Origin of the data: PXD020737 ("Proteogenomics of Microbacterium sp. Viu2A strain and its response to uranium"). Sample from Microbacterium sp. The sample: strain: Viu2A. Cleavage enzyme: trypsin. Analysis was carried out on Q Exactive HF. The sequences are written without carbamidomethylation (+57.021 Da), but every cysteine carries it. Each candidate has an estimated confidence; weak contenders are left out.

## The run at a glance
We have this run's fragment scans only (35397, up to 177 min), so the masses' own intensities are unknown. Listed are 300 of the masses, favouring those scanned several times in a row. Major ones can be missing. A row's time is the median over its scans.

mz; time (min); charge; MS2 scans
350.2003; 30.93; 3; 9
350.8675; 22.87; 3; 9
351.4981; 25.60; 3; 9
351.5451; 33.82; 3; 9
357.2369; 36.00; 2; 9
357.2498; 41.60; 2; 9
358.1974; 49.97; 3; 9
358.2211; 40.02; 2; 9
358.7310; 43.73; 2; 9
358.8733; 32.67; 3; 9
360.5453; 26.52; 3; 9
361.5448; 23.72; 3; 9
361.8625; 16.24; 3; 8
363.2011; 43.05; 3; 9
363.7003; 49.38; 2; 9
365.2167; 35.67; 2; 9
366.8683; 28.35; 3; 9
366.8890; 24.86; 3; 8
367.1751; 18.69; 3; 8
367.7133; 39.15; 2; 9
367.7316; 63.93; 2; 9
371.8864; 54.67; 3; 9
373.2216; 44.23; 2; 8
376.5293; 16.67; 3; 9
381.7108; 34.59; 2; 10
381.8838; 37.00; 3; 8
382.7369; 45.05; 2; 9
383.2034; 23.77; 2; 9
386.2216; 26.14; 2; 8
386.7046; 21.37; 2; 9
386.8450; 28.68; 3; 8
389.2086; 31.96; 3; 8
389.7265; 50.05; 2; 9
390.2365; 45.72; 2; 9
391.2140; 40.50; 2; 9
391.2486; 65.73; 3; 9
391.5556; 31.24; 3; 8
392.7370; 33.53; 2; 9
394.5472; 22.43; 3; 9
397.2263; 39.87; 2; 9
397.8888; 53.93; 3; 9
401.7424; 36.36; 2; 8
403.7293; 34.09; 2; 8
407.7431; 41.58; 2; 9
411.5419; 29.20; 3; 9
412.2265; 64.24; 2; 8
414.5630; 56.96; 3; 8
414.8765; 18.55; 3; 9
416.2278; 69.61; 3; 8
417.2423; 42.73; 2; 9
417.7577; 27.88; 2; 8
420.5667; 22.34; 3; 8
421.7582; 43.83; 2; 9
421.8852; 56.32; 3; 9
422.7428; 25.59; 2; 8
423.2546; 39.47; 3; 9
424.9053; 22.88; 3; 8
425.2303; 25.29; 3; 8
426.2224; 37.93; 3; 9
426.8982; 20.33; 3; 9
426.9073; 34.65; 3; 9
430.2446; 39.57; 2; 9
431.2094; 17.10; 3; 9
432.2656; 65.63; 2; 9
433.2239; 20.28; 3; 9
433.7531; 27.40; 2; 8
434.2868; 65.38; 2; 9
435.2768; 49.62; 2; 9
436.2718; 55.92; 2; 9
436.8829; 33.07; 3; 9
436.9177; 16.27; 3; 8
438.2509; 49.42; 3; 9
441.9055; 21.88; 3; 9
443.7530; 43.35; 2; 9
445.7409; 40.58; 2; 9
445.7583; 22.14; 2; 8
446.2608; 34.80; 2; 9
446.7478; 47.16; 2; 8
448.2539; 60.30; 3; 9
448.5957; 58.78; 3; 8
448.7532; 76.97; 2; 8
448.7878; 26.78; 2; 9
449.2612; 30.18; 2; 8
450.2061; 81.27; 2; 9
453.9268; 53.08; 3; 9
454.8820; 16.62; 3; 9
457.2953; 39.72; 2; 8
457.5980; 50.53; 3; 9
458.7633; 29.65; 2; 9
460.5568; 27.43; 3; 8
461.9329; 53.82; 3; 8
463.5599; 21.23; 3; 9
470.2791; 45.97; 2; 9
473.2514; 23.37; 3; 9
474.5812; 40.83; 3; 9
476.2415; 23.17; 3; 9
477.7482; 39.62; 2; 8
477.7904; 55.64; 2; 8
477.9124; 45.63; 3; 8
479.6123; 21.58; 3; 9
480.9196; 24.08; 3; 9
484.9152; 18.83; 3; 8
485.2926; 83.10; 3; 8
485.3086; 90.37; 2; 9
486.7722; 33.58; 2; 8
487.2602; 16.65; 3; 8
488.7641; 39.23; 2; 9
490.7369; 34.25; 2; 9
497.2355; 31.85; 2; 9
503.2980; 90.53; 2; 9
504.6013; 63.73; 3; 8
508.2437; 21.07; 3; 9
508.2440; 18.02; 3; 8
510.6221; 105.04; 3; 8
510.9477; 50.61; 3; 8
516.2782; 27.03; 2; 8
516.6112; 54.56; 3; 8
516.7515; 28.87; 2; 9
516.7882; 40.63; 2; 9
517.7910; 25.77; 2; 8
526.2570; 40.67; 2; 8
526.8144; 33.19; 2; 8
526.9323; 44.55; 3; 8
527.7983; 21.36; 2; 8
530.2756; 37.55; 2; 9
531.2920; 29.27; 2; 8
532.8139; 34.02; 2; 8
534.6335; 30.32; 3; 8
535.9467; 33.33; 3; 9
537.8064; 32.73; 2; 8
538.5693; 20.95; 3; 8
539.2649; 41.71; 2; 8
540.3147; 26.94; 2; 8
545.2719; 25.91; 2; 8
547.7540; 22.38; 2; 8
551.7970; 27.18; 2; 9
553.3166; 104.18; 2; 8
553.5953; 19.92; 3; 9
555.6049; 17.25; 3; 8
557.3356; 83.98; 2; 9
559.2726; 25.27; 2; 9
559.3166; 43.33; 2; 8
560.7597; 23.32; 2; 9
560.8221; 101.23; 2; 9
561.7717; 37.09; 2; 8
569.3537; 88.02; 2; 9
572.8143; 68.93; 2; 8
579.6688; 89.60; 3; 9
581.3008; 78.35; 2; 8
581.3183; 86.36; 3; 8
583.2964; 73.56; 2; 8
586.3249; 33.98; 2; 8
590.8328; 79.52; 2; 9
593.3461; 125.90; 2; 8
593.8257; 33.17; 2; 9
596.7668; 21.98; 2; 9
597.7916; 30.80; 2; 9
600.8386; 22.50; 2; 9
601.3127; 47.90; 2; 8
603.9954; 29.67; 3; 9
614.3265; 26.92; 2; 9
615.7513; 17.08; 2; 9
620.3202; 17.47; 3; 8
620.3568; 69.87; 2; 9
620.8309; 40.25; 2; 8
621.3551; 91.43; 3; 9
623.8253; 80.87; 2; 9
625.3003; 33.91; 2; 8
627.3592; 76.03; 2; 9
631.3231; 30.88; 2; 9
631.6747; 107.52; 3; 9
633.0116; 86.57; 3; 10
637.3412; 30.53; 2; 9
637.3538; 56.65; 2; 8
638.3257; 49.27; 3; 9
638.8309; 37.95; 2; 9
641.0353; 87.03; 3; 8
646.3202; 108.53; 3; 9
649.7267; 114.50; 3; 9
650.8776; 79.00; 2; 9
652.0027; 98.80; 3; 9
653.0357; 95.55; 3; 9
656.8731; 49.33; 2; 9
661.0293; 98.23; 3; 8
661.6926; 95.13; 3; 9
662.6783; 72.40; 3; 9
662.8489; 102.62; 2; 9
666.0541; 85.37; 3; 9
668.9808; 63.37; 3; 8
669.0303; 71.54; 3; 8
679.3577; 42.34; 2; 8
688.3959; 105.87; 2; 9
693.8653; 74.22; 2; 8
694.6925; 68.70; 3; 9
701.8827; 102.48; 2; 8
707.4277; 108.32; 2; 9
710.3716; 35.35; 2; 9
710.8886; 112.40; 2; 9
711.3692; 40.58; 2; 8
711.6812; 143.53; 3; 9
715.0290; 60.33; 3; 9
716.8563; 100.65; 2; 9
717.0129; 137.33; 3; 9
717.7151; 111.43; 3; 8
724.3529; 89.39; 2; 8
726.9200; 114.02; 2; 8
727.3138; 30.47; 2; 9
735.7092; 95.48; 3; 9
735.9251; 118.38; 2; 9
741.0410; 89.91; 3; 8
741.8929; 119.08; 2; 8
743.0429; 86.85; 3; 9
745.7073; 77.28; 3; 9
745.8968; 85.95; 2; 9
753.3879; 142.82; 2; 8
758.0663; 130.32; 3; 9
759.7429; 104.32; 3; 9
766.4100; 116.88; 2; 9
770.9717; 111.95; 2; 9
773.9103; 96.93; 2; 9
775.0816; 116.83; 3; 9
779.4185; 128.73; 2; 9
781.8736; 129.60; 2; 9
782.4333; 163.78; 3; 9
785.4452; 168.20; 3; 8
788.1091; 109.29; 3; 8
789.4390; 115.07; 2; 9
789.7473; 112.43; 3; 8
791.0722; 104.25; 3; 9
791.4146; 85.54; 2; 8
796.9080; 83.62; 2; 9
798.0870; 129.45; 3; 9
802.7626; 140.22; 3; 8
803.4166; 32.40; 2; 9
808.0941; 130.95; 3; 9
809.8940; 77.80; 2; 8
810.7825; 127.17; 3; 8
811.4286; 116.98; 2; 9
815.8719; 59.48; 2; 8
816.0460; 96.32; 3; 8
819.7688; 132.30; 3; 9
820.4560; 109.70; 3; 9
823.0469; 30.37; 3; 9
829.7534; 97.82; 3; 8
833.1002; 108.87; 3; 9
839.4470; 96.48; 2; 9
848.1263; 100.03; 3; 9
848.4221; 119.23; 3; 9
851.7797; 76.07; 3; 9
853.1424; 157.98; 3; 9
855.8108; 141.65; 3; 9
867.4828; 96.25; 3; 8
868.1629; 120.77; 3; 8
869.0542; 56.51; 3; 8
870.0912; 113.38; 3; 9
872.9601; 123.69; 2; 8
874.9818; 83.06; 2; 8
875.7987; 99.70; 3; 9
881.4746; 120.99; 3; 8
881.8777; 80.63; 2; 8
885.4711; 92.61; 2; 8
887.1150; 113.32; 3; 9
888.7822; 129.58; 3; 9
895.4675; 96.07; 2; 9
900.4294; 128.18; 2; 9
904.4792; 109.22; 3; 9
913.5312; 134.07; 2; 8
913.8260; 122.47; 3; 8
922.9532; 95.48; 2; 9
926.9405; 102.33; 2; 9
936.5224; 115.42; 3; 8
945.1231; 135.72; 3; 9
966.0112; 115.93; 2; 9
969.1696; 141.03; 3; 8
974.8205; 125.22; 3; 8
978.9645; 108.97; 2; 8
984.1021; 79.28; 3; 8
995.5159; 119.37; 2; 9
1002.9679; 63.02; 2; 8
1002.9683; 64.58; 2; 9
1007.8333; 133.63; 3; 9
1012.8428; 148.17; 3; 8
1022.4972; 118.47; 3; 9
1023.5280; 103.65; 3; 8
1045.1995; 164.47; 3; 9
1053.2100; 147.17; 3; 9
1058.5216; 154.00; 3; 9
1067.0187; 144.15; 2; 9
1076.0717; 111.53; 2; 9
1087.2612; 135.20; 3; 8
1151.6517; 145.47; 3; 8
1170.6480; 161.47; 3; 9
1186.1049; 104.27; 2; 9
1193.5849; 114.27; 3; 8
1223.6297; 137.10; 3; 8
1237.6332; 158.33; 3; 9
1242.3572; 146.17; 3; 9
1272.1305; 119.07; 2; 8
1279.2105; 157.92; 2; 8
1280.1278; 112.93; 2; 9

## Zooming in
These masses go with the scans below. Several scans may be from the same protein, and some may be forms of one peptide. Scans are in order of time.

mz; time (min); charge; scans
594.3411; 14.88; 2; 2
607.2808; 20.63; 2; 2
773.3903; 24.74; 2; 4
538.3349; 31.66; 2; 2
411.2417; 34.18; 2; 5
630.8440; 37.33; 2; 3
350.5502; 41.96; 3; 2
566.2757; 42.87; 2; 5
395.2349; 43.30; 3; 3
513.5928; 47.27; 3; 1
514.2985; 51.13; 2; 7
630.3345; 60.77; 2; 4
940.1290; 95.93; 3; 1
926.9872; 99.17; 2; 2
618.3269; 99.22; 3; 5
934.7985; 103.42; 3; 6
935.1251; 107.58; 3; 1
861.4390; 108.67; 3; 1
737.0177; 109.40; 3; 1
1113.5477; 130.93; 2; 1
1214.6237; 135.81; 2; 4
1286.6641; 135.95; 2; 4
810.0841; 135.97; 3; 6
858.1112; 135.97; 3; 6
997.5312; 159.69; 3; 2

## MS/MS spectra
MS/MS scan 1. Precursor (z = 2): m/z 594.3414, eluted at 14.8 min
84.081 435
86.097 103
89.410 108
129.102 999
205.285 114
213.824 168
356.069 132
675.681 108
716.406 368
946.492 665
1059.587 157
ID: KITEGDKLAGR
Conf.: 90%
Other candidates: none found
Assigned peaks:
84.081 immonium K-NH3
86.097 immonium L/I
716.406 y7
946.492 y9
1059.587 y10

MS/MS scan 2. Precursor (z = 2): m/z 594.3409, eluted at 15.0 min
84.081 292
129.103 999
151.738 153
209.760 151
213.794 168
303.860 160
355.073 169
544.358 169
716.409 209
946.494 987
ID: KITEGDKLAGR
Conf.: 90%
Other candidates: none found
Assigned peaks:
84.081 immonium K-NH3
544.358 y5
716.409 y7
946.494 y9

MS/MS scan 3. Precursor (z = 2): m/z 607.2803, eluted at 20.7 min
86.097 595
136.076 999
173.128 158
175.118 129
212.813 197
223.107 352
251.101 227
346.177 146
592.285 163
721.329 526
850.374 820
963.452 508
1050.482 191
ID: YSIEECKER
Conf.: 99%
Other candidates: none found
Assigned peaks:
86.097 immonium L/I
136.076 immonium Y
175.118 y1
223.107 a2
251.101 b2
346.177 b3-H2O
592.285 y4
721.329 y5
850.374 y6
963.452 y7
1050.482 y8

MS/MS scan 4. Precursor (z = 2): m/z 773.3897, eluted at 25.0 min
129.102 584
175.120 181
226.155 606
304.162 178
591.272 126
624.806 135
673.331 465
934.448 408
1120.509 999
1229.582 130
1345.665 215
ID: VTPKGETELSAEER
Conf.: 99%
Other candidates: none found
Assigned peaks:
175.120 y1
226.155 internal PK
304.162 y2
591.272 y5
624.806 y11^2
673.331 y12^2
934.448 y8
1120.509 y10
1345.665 y12

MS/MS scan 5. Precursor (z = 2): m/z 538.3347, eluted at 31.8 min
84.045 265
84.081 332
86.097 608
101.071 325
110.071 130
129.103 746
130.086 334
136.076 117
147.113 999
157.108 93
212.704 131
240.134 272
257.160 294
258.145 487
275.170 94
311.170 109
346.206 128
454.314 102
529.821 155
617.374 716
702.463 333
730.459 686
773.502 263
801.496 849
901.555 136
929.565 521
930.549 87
ID: RVVVYIAQK
Conf.: 99%
Other candidates: none found
Assigned peaks:
84.045 immonium Q-NH3
84.081 immonium K-NH3
86.097 immonium L/I
101.071 immonium Q
129.103 y1-H2O
130.086 y1-NH3
136.076 immonium Y
147.113 y1
257.160 y2-H2O
258.145 y2-NH3
275.170 y2
346.206 y3
454.314 b4
529.821 p-NH3^2
617.374 b5
702.463 a6
730.459 b6
773.502 a7
801.496 b7
901.555 a8
929.565 b8

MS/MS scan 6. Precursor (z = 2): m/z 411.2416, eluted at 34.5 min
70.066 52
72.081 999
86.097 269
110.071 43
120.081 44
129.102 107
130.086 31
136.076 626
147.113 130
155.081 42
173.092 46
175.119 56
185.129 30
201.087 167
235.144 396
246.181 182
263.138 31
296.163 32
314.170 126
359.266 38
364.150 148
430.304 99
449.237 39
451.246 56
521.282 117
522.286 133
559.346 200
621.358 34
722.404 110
ID: VYEAIVK
Conf.: 99%
Other candidates: none found
Assigned peaks:
72.081 immonium V
86.097 immonium L/I
129.102 y1-H2O
130.086 y1-NH3
136.076 immonium Y
147.113 y1
173.092 internal EA-CO
185.129 internal AI
201.087 internal EA
235.144 a2
246.181 y2
263.138 b2
296.163 internal EAI-H2O
314.170 internal EAI
359.266 y3
364.150 internal YEA
430.304 y4
559.346 y5
722.404 y6

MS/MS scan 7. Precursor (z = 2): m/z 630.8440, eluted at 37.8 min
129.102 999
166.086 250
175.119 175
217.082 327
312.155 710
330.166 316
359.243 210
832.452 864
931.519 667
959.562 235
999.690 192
ID: DTIVTKEDALR
Conf.: 99%
Other candidates: none found
Assigned peaks:
175.119 y1
217.082 b2
312.155 b3-H2O
330.166 b3
359.243 y3
832.452 y7
931.519 y8

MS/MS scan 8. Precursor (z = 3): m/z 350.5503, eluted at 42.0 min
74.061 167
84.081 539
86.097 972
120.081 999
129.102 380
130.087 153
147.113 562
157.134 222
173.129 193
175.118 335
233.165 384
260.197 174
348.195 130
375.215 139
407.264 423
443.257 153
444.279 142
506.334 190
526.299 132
ID: KQSVTVFLK
Conf.: 99%
Other candidates: none found
Assigned peaks:
74.061 y1^2
84.081 immonium K-NH3
86.097 immonium L/I
120.081 b2-H2O^2
129.102 y1-H2O
130.087 y1-NH3
147.113 y1
260.197 y2
348.195 internal TVF
407.264 y3
443.257 b4
506.334 y4
526.299 b5-H2O

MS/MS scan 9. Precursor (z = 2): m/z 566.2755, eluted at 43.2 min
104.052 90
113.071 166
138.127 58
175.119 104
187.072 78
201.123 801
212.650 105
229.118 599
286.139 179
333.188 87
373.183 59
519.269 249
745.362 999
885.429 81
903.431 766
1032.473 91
ID: VEGTPEWASR
Conf.: 99%
Other candidates: none found
Assigned peaks:
175.119 y1
187.072 internal EG
201.123 a2
229.118 b2
286.139 b3
333.188 y3
373.183 y6^2
519.269 y4
745.362 y6
903.431 y8
1032.473 y9

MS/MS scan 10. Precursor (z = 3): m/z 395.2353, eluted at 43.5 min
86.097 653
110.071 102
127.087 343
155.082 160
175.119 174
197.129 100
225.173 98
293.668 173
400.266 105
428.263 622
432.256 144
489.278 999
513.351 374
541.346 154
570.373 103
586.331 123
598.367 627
ID: RLSALGPGGLSR
Conf.: 99%
Other candidates: none found
Assigned peaks:
86.097 immonium L/I
127.087 b2-NH3^2
155.082 internal GP
175.119 y1
293.668 y6^2
400.266 a4
428.263 b4
432.256 y4
489.278 y5
513.351 a5
541.346 b5
570.373 a6
586.331 y6
598.367 b6

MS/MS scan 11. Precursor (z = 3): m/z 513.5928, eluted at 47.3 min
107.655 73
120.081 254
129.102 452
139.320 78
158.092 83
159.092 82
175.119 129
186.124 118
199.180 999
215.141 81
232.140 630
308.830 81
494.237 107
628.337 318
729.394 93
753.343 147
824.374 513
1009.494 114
ID: LIDSTGKAQMFDGR
Conf.: 90%
Other candidates: none found
Assigned peaks:
120.081 immonium F
158.092 y1-NH3
175.119 y1
186.124 internal GK
199.180 a2
232.140 y2
494.237 y4
753.343 y6
824.374 y7
1009.494 y9

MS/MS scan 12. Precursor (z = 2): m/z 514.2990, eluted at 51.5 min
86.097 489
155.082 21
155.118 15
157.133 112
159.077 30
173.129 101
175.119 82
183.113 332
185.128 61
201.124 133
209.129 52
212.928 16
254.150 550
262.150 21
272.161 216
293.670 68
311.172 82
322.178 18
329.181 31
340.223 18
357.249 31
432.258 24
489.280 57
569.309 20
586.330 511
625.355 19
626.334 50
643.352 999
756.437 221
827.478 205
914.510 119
Against scan 10, the neutral mass is about 156.10 Da lighter. The peaks in common include scan 10's y1, y4, y5, y6 and y6^2. Shifted by that mass: that scan's b4 to 272.161 (b3 here).
ID: LSALGPGGLSR
Conf.: 99%
Other candidates: none found
Assigned peaks:
86.097 immonium L/I
155.082 internal GP
157.133 internal AL-CO
159.077 internal SA
173.129 a2
175.119 y1
183.113 b2-H2O
185.128 internal AL
201.124 b2
254.150 b3-H2O
262.150 y2
272.161 b3
293.670 y6^2
322.178 y7^2
329.181 internal SALG
432.258 y4
489.280 y5
569.309 y6-NH3
586.330 y6
626.334 y7-NH3
643.352 y7
756.437 y8
827.478 y9
914.510 y10

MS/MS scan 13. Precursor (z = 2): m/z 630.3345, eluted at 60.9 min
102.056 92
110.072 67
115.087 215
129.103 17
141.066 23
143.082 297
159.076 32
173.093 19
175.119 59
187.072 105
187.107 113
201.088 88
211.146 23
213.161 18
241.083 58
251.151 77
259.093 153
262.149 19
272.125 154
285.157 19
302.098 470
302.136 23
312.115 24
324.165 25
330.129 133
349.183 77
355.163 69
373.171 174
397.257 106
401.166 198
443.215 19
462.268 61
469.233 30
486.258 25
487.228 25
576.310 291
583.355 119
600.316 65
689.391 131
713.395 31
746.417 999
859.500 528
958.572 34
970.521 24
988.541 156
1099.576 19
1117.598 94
ID: AAEELGINISSR
Conf.: 99%
Other candidates: none found
Assigned peaks:
102.056 immonium E
115.087 a2
143.082 b2
173.093 internal AE-CO
175.119 y1
201.088 internal AE
241.083 internal EE-H2O
259.093 internal EE
262.149 y2
272.125 b3
285.157 internal GIN
330.129 internal AEE
349.183 y3
373.171 a4
401.166 b4
443.215 internal AEEL
462.268 y4
486.258 y9-NH3^2
576.310 y5
689.391 y6
746.417 y7
859.500 y8
970.521 y9-H2O
988.541 y9
1099.576 y10-H2O
1117.598 y10
Likely interfering peptide: ADDVLYSVHLK, charge 2, m/z 630.33; its peaks: b2 187.072, b3 302.098, y3 397.257, y5 583.355, y8 958.572

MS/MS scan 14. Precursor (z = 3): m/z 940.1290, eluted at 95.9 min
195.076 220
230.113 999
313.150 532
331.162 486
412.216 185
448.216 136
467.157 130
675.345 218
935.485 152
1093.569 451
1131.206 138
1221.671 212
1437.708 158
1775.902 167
ID: TQTVFM[Oxidation]GDFPLQTDKGTFIINGSER
Conf.: 90%
Other candidates: none found
Assigned peaks:
230.113 b2
313.150 b3-H2O
331.162 b3
412.216 b4-H2O
448.216 y4
467.157 internal FM[Oxidation]GD
675.345 y6
935.485 y8
1093.569 y10
1221.671 y11
1437.708 y13
1775.902 y16

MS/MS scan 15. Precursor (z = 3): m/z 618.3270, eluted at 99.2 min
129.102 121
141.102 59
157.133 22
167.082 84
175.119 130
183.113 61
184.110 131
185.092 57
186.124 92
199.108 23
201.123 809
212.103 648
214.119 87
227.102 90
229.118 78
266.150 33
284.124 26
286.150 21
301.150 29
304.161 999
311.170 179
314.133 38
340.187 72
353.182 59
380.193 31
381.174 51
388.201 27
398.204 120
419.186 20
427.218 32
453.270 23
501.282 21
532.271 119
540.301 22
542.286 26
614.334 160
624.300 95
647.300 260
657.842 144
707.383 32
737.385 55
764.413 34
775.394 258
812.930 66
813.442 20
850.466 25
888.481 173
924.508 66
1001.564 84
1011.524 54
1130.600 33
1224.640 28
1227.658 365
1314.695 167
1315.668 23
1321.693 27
ID: DLPNVSPELLKDLDER
Conf.: 99%
Other candidates: none found
Assigned peaks:
167.082 internal SP-H2O
175.119 y1
184.110 internal PN-CO
185.092 internal SP
186.124 internal NV-CO
199.108 internal PE-CO
201.123 a2
212.103 internal PN
214.119 internal NV
227.102 internal PE
229.118 b2
286.150 y2-H2O
301.150 internal NVS
304.161 y2
311.170 internal PNV
314.133 internal SPE
340.187 internal PEL
388.201 y6^2
398.204 internal PNVS
419.186 y3
427.218 internal SPEL
453.270 internal PELL
501.282 y8^2
532.271 y4
542.286 y14^3
614.334 y10^2
624.300 internal PNVSPE
647.300 y5
657.842 y11^2
707.383 y12^2
764.413 y13^2
775.394 y6
812.930 y14^2
888.481 y7
1001.564 y8
1130.600 y9
1227.658 y10
1314.695 y11
1321.693 b12

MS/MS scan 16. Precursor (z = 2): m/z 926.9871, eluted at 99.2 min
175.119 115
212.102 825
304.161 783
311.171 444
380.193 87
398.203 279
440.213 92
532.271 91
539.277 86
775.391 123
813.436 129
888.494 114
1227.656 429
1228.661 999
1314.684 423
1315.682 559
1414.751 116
The same neutral mass as scan 15, at another charge and at about the same time. Recurring here: scan 15's y1, y2, y4, y6, y10 and y11.
ID: DLPNVSPELLKDLDER
Conf.: 99%
Other candidates: none found
Assigned peaks:
175.119 y1
304.161 y2
311.171 internal PNV
398.203 internal PNVS
440.213 b4
532.271 y4
539.277 b5
775.391 y6
1227.656 y10
1314.684 y11
1315.682 y11 13C

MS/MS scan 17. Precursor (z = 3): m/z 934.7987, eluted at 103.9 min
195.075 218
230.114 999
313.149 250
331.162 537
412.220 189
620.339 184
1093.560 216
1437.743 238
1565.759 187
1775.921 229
Against scan 14, the neutral mass is about 15.99 Da lighter. Shared peaks include scan 14's b2, b3, y10 and y16.
ID: TQTVFMGDFPLQTDKGTFIINGSER
Conf.: 60%
Other candidates: none found
Assigned peaks:
230.114 b2
313.149 b3-H2O
331.162 b3
412.220 b4-H2O
1093.560 y10
1437.743 y13
1775.921 y16

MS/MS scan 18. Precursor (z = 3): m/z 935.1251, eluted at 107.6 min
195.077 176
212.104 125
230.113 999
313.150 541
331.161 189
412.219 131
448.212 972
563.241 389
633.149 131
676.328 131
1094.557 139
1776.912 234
Relative to scan 14, this peptide measures about 15.01 Da lighter. The peaks in common include that scan's b2, b3 and y4.
ID: TQTVFMGDFPLQTDKGTFIIN[Deamidated]GSER
Conf.: 90%
Other candidates: none found
Assigned peaks:
212.104 b2-H2O
230.113 b2
313.150 b3-H2O
331.161 b3
412.219 b4-H2O
448.212 y4
563.241 y5
676.328 y6
1094.557 y10
1776.912 y16

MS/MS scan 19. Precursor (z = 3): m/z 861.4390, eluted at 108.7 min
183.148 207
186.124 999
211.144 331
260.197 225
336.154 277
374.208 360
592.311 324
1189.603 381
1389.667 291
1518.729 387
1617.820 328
ID: GKTYAAPLYVEAEFMNHLTGEIK
Conf.: 90%
Other candidates: none found
Assigned peaks:
183.148 internal PL-CO
186.124 b2
211.144 internal PL
260.197 y2
336.154 internal TYA
374.208 internal PLY
592.311 b6
1189.603 y10
1518.729 y13

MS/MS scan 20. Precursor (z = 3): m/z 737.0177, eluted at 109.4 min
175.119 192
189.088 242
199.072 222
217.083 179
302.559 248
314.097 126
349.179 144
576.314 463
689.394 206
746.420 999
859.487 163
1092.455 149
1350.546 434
Relative to scan 13, this peptide measures about 949.38 Da heavier. Recurring here: scan 13's y1, y3, y5, y6, y7 and y8. Shifted by that mass: that scan's b2 to 1092.455 (b10 here), b4 to 1350.546 (b12 here).
ID: DTDDEAFRAAEELGINISSR
Conf.: 90%
Other candidates: none found
Assigned peaks:
175.119 y1
189.088 a2
199.072 b2-H2O
217.083 b2
314.097 b3-H2O
349.179 y3
576.314 y5
689.394 y6
746.420 y7
859.487 y8
1092.455 b10
1350.546 b12

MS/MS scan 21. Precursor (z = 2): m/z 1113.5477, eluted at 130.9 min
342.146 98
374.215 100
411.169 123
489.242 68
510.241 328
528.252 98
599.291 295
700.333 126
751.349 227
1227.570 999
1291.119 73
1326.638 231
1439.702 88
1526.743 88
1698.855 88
ID: [Gln->pyro-Glu]-QMVSVATSLVPFLEHDDAQR
Conf.: 90%
Other candidates: none found
Assigned peaks:
342.146 b3
374.215 y3
411.169 b4-H2O
489.242 y4
510.241 b5-H2O
528.252 b5
599.291 b6
700.333 b7
1227.570 y10
1326.638 y11
1439.702 y12
1526.743 y13
1698.855 y15

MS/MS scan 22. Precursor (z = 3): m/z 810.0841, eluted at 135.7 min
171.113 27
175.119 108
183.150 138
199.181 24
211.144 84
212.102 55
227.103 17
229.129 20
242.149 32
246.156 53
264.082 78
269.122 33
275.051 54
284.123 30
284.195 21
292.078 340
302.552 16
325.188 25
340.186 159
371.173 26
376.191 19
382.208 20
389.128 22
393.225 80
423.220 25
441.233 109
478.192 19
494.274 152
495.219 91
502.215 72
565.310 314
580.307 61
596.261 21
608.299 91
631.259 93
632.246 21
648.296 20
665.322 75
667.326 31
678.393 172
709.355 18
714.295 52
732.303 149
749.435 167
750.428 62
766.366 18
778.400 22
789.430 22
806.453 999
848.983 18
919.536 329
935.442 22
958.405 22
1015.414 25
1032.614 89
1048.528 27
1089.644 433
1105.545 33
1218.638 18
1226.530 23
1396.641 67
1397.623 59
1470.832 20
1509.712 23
ID: MCPIETPEGPNIGLIGALATFAR
Conf.: 99%
Other candidates: none found
Assigned peaks:
171.113 internal IG
175.119 y1
183.150 internal PI-CO
211.144 internal PI
212.102 internal PN
227.103 internal PE
229.129 y2-NH3
242.149 internal IGA
246.156 y2
264.082 a2
269.122 internal GPN
284.123 internal PEG
284.195 internal IGL
292.078 b2
325.188 internal PNI
340.186 internal PIE
371.173 internal CPI
382.208 internal GPNI
389.128 b3
393.225 y3
441.233 internal PIET
494.274 y4
495.219 internal PEGPN
502.215 b4
565.310 y5
631.259 b5
667.326 internal PIETPE
678.393 y6
714.295 b6-H2O
732.303 b6
749.435 y7
789.430 y8-NH3
806.453 y8
848.983 y17^2
919.536 y9
958.405 b8
1015.414 b9
1032.614 y10
1089.644 y11
1226.530 b11
1396.641 b13
1470.832 y15
1509.712 b14

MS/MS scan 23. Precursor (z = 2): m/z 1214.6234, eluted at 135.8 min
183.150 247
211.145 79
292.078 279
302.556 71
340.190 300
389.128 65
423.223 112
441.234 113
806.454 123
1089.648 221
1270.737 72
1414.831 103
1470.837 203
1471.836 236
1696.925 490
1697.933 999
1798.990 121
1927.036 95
Same neutral mass as scan 22, in a different charge state and at about the same time. Recurring here: scan 22's b2, b3, y8, y11 and y15.
ID: MCPIETPEGPNIGLIGALATFAR
Conf.: 90%
Other candidates: none found
Assigned peaks:
292.078 b2
389.128 b3
441.234 internal PIET
806.454 y8
1089.648 y11
1470.837 y15
1471.836 y15 13C
1696.925 y17
1927.036 y19

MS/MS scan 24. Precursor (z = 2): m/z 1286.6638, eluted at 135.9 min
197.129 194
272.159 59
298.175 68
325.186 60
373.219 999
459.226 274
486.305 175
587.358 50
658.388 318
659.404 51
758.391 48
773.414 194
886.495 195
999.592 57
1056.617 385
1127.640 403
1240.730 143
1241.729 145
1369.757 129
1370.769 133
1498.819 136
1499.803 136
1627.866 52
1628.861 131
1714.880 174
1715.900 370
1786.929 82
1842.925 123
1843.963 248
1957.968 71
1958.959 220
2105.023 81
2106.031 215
ID: VATPVFDGASEEEIAGLLDATIPTR
Conf.: 99%
Other candidates: none found
Assigned peaks:
197.129 internal PV
272.159 b3
298.175 internal TPV
373.219 y3
459.226 internal PVFD
486.305 y4
587.358 y5
658.388 y6
773.414 y7
886.495 y8
999.592 y9
1056.617 y10
1127.640 y11
1240.730 y12
1241.729 y12 13C
1369.757 y13
1370.769 y13 13C
1498.819 y14
1627.866 y15
1714.880 y16
1842.925 y18
1957.968 y19
2105.023 y20

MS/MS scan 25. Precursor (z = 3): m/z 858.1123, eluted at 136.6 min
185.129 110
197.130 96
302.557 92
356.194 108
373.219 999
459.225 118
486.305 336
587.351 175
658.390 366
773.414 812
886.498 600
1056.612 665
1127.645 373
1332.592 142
Same neutral mass as scan 24, at another charge. Shared peaks include scan 24's y3, y4, y5, y6, y7, y8, y10 and y11.
ID: VATPVFDGASEEEIAGLLDATIPTR
Conf.: 90%
Other candidates: none found
Assigned peaks:
185.129 internal IA
197.130 internal PV
356.194 y3-NH3
373.219 y3
459.225 internal PVFD
486.305 y4
587.351 y5
658.390 y6
773.414 y7
886.498 y8
1056.612 y10
1127.645 y11
1332.592 b13

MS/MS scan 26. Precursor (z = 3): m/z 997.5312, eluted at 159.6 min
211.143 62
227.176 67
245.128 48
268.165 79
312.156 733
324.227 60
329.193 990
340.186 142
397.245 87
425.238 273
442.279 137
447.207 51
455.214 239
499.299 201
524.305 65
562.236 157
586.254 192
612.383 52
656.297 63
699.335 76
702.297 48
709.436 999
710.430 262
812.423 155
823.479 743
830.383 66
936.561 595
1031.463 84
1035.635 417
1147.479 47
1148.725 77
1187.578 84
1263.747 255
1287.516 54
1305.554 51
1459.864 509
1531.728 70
ID: ILPIEDMPFMADGTPVDIVLNPLGIPGR
Conf.: 99%
Other candidates: none found
Assigned peaks:
211.143 internal LP
227.176 b2
245.128 internal PF
268.165 internal PLG
312.156 internal PVD
324.227 b3
329.193 y3
340.186 internal PIE
425.238 internal PVDI
442.279 y4
447.207 internal PFMA
455.214 internal PIED
499.299 y5
524.305 internal PVDIV
562.236 internal PFMAD
586.254 internal PIEDM
612.383 y6
709.436 y7
812.423 b7
823.479 y8
936.561 y9
1035.635 y10
1148.725 y11
1187.578 b10
1263.747 y12
1459.864 y14
1531.728 b14

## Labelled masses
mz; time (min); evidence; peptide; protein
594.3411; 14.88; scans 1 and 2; KITEGDKLAGR; rpoB
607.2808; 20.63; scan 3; YSIEECKER; rpoB
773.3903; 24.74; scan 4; VTPKGETELSAEER; rpoB
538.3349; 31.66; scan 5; RVVVYIAQK; rpoB
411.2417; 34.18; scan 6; VYEAIVK; rpoB
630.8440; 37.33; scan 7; DTIVTKEDALR; rpoB
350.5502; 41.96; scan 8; KQSVTVFLK; rpoB
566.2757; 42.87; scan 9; VEGTPEWASR; rpoB
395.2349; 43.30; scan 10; RLSALGPGGLSR; rpoB
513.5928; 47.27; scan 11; LIDSTGKAQMFDGR; rpoB
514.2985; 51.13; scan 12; LSALGPGGLSR; rpoB
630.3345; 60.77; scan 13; AAEELGINISSR; rpoB
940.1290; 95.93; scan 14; TQTVFM[Oxidation]GDFPLQTDKGTFIINGSER; rpoB
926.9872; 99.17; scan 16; DLPNVSPELLKDLDER; rpoB
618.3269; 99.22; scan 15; DLPNVSPELLKDLDER; rpoB
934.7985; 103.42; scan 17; TQTVFMGDFPLQTDKGTFIINGSER (uncertain); rpoB, if the peptide is right
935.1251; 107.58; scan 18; TQTVFMGDFPLQTDKGTFIIN[Deamidated]GSER; rpoB
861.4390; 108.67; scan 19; GKTYAAPLYVEAEFMNHLTGEIK; rpoB
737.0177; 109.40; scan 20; DTDDEAFRAAEELGINISSR; rpoB
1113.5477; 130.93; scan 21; [Gln->pyro-Glu]-QMVSVATSLVPFLEHDDAQR; rpoB
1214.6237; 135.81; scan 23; MCPIETPEGPNIGLIGALATFAR; rpoB
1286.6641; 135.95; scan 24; VATPVFDGASEEEIAGLLDATIPTR; rpoB
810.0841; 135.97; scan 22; MCPIETPEGPNIGLIGALATFAR; rpoB
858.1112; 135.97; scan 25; VATPVFDGASEEEIAGLLDATIPTR; rpoB
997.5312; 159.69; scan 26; ILPIEDMPFMADGTPVDIVLNPLGIPGR; rpoB

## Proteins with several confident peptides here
- Scans 1, 2, 3, 4, 5, 6, 7, 8, 9, 10, 11, 12, 13, 14, 15, 16, 18, 19, 20, 21, 22, 23, 24, 25 and 26: 20 peptides of DNA-directed RNA polymerase subunit beta (rpoB, A0AAD3X169, Microbacterium maritypicum). These scans cover residues 105-161, 219-227, 253-263, 444-455, 473-495, 577-596, 764-779, 798-811, 861-869, 871-881, 891-918, 939-948, 962-986, 991-1004, 1092-1098 and 1139-1158 of its 1167 residues. Scan 17 may belong here too.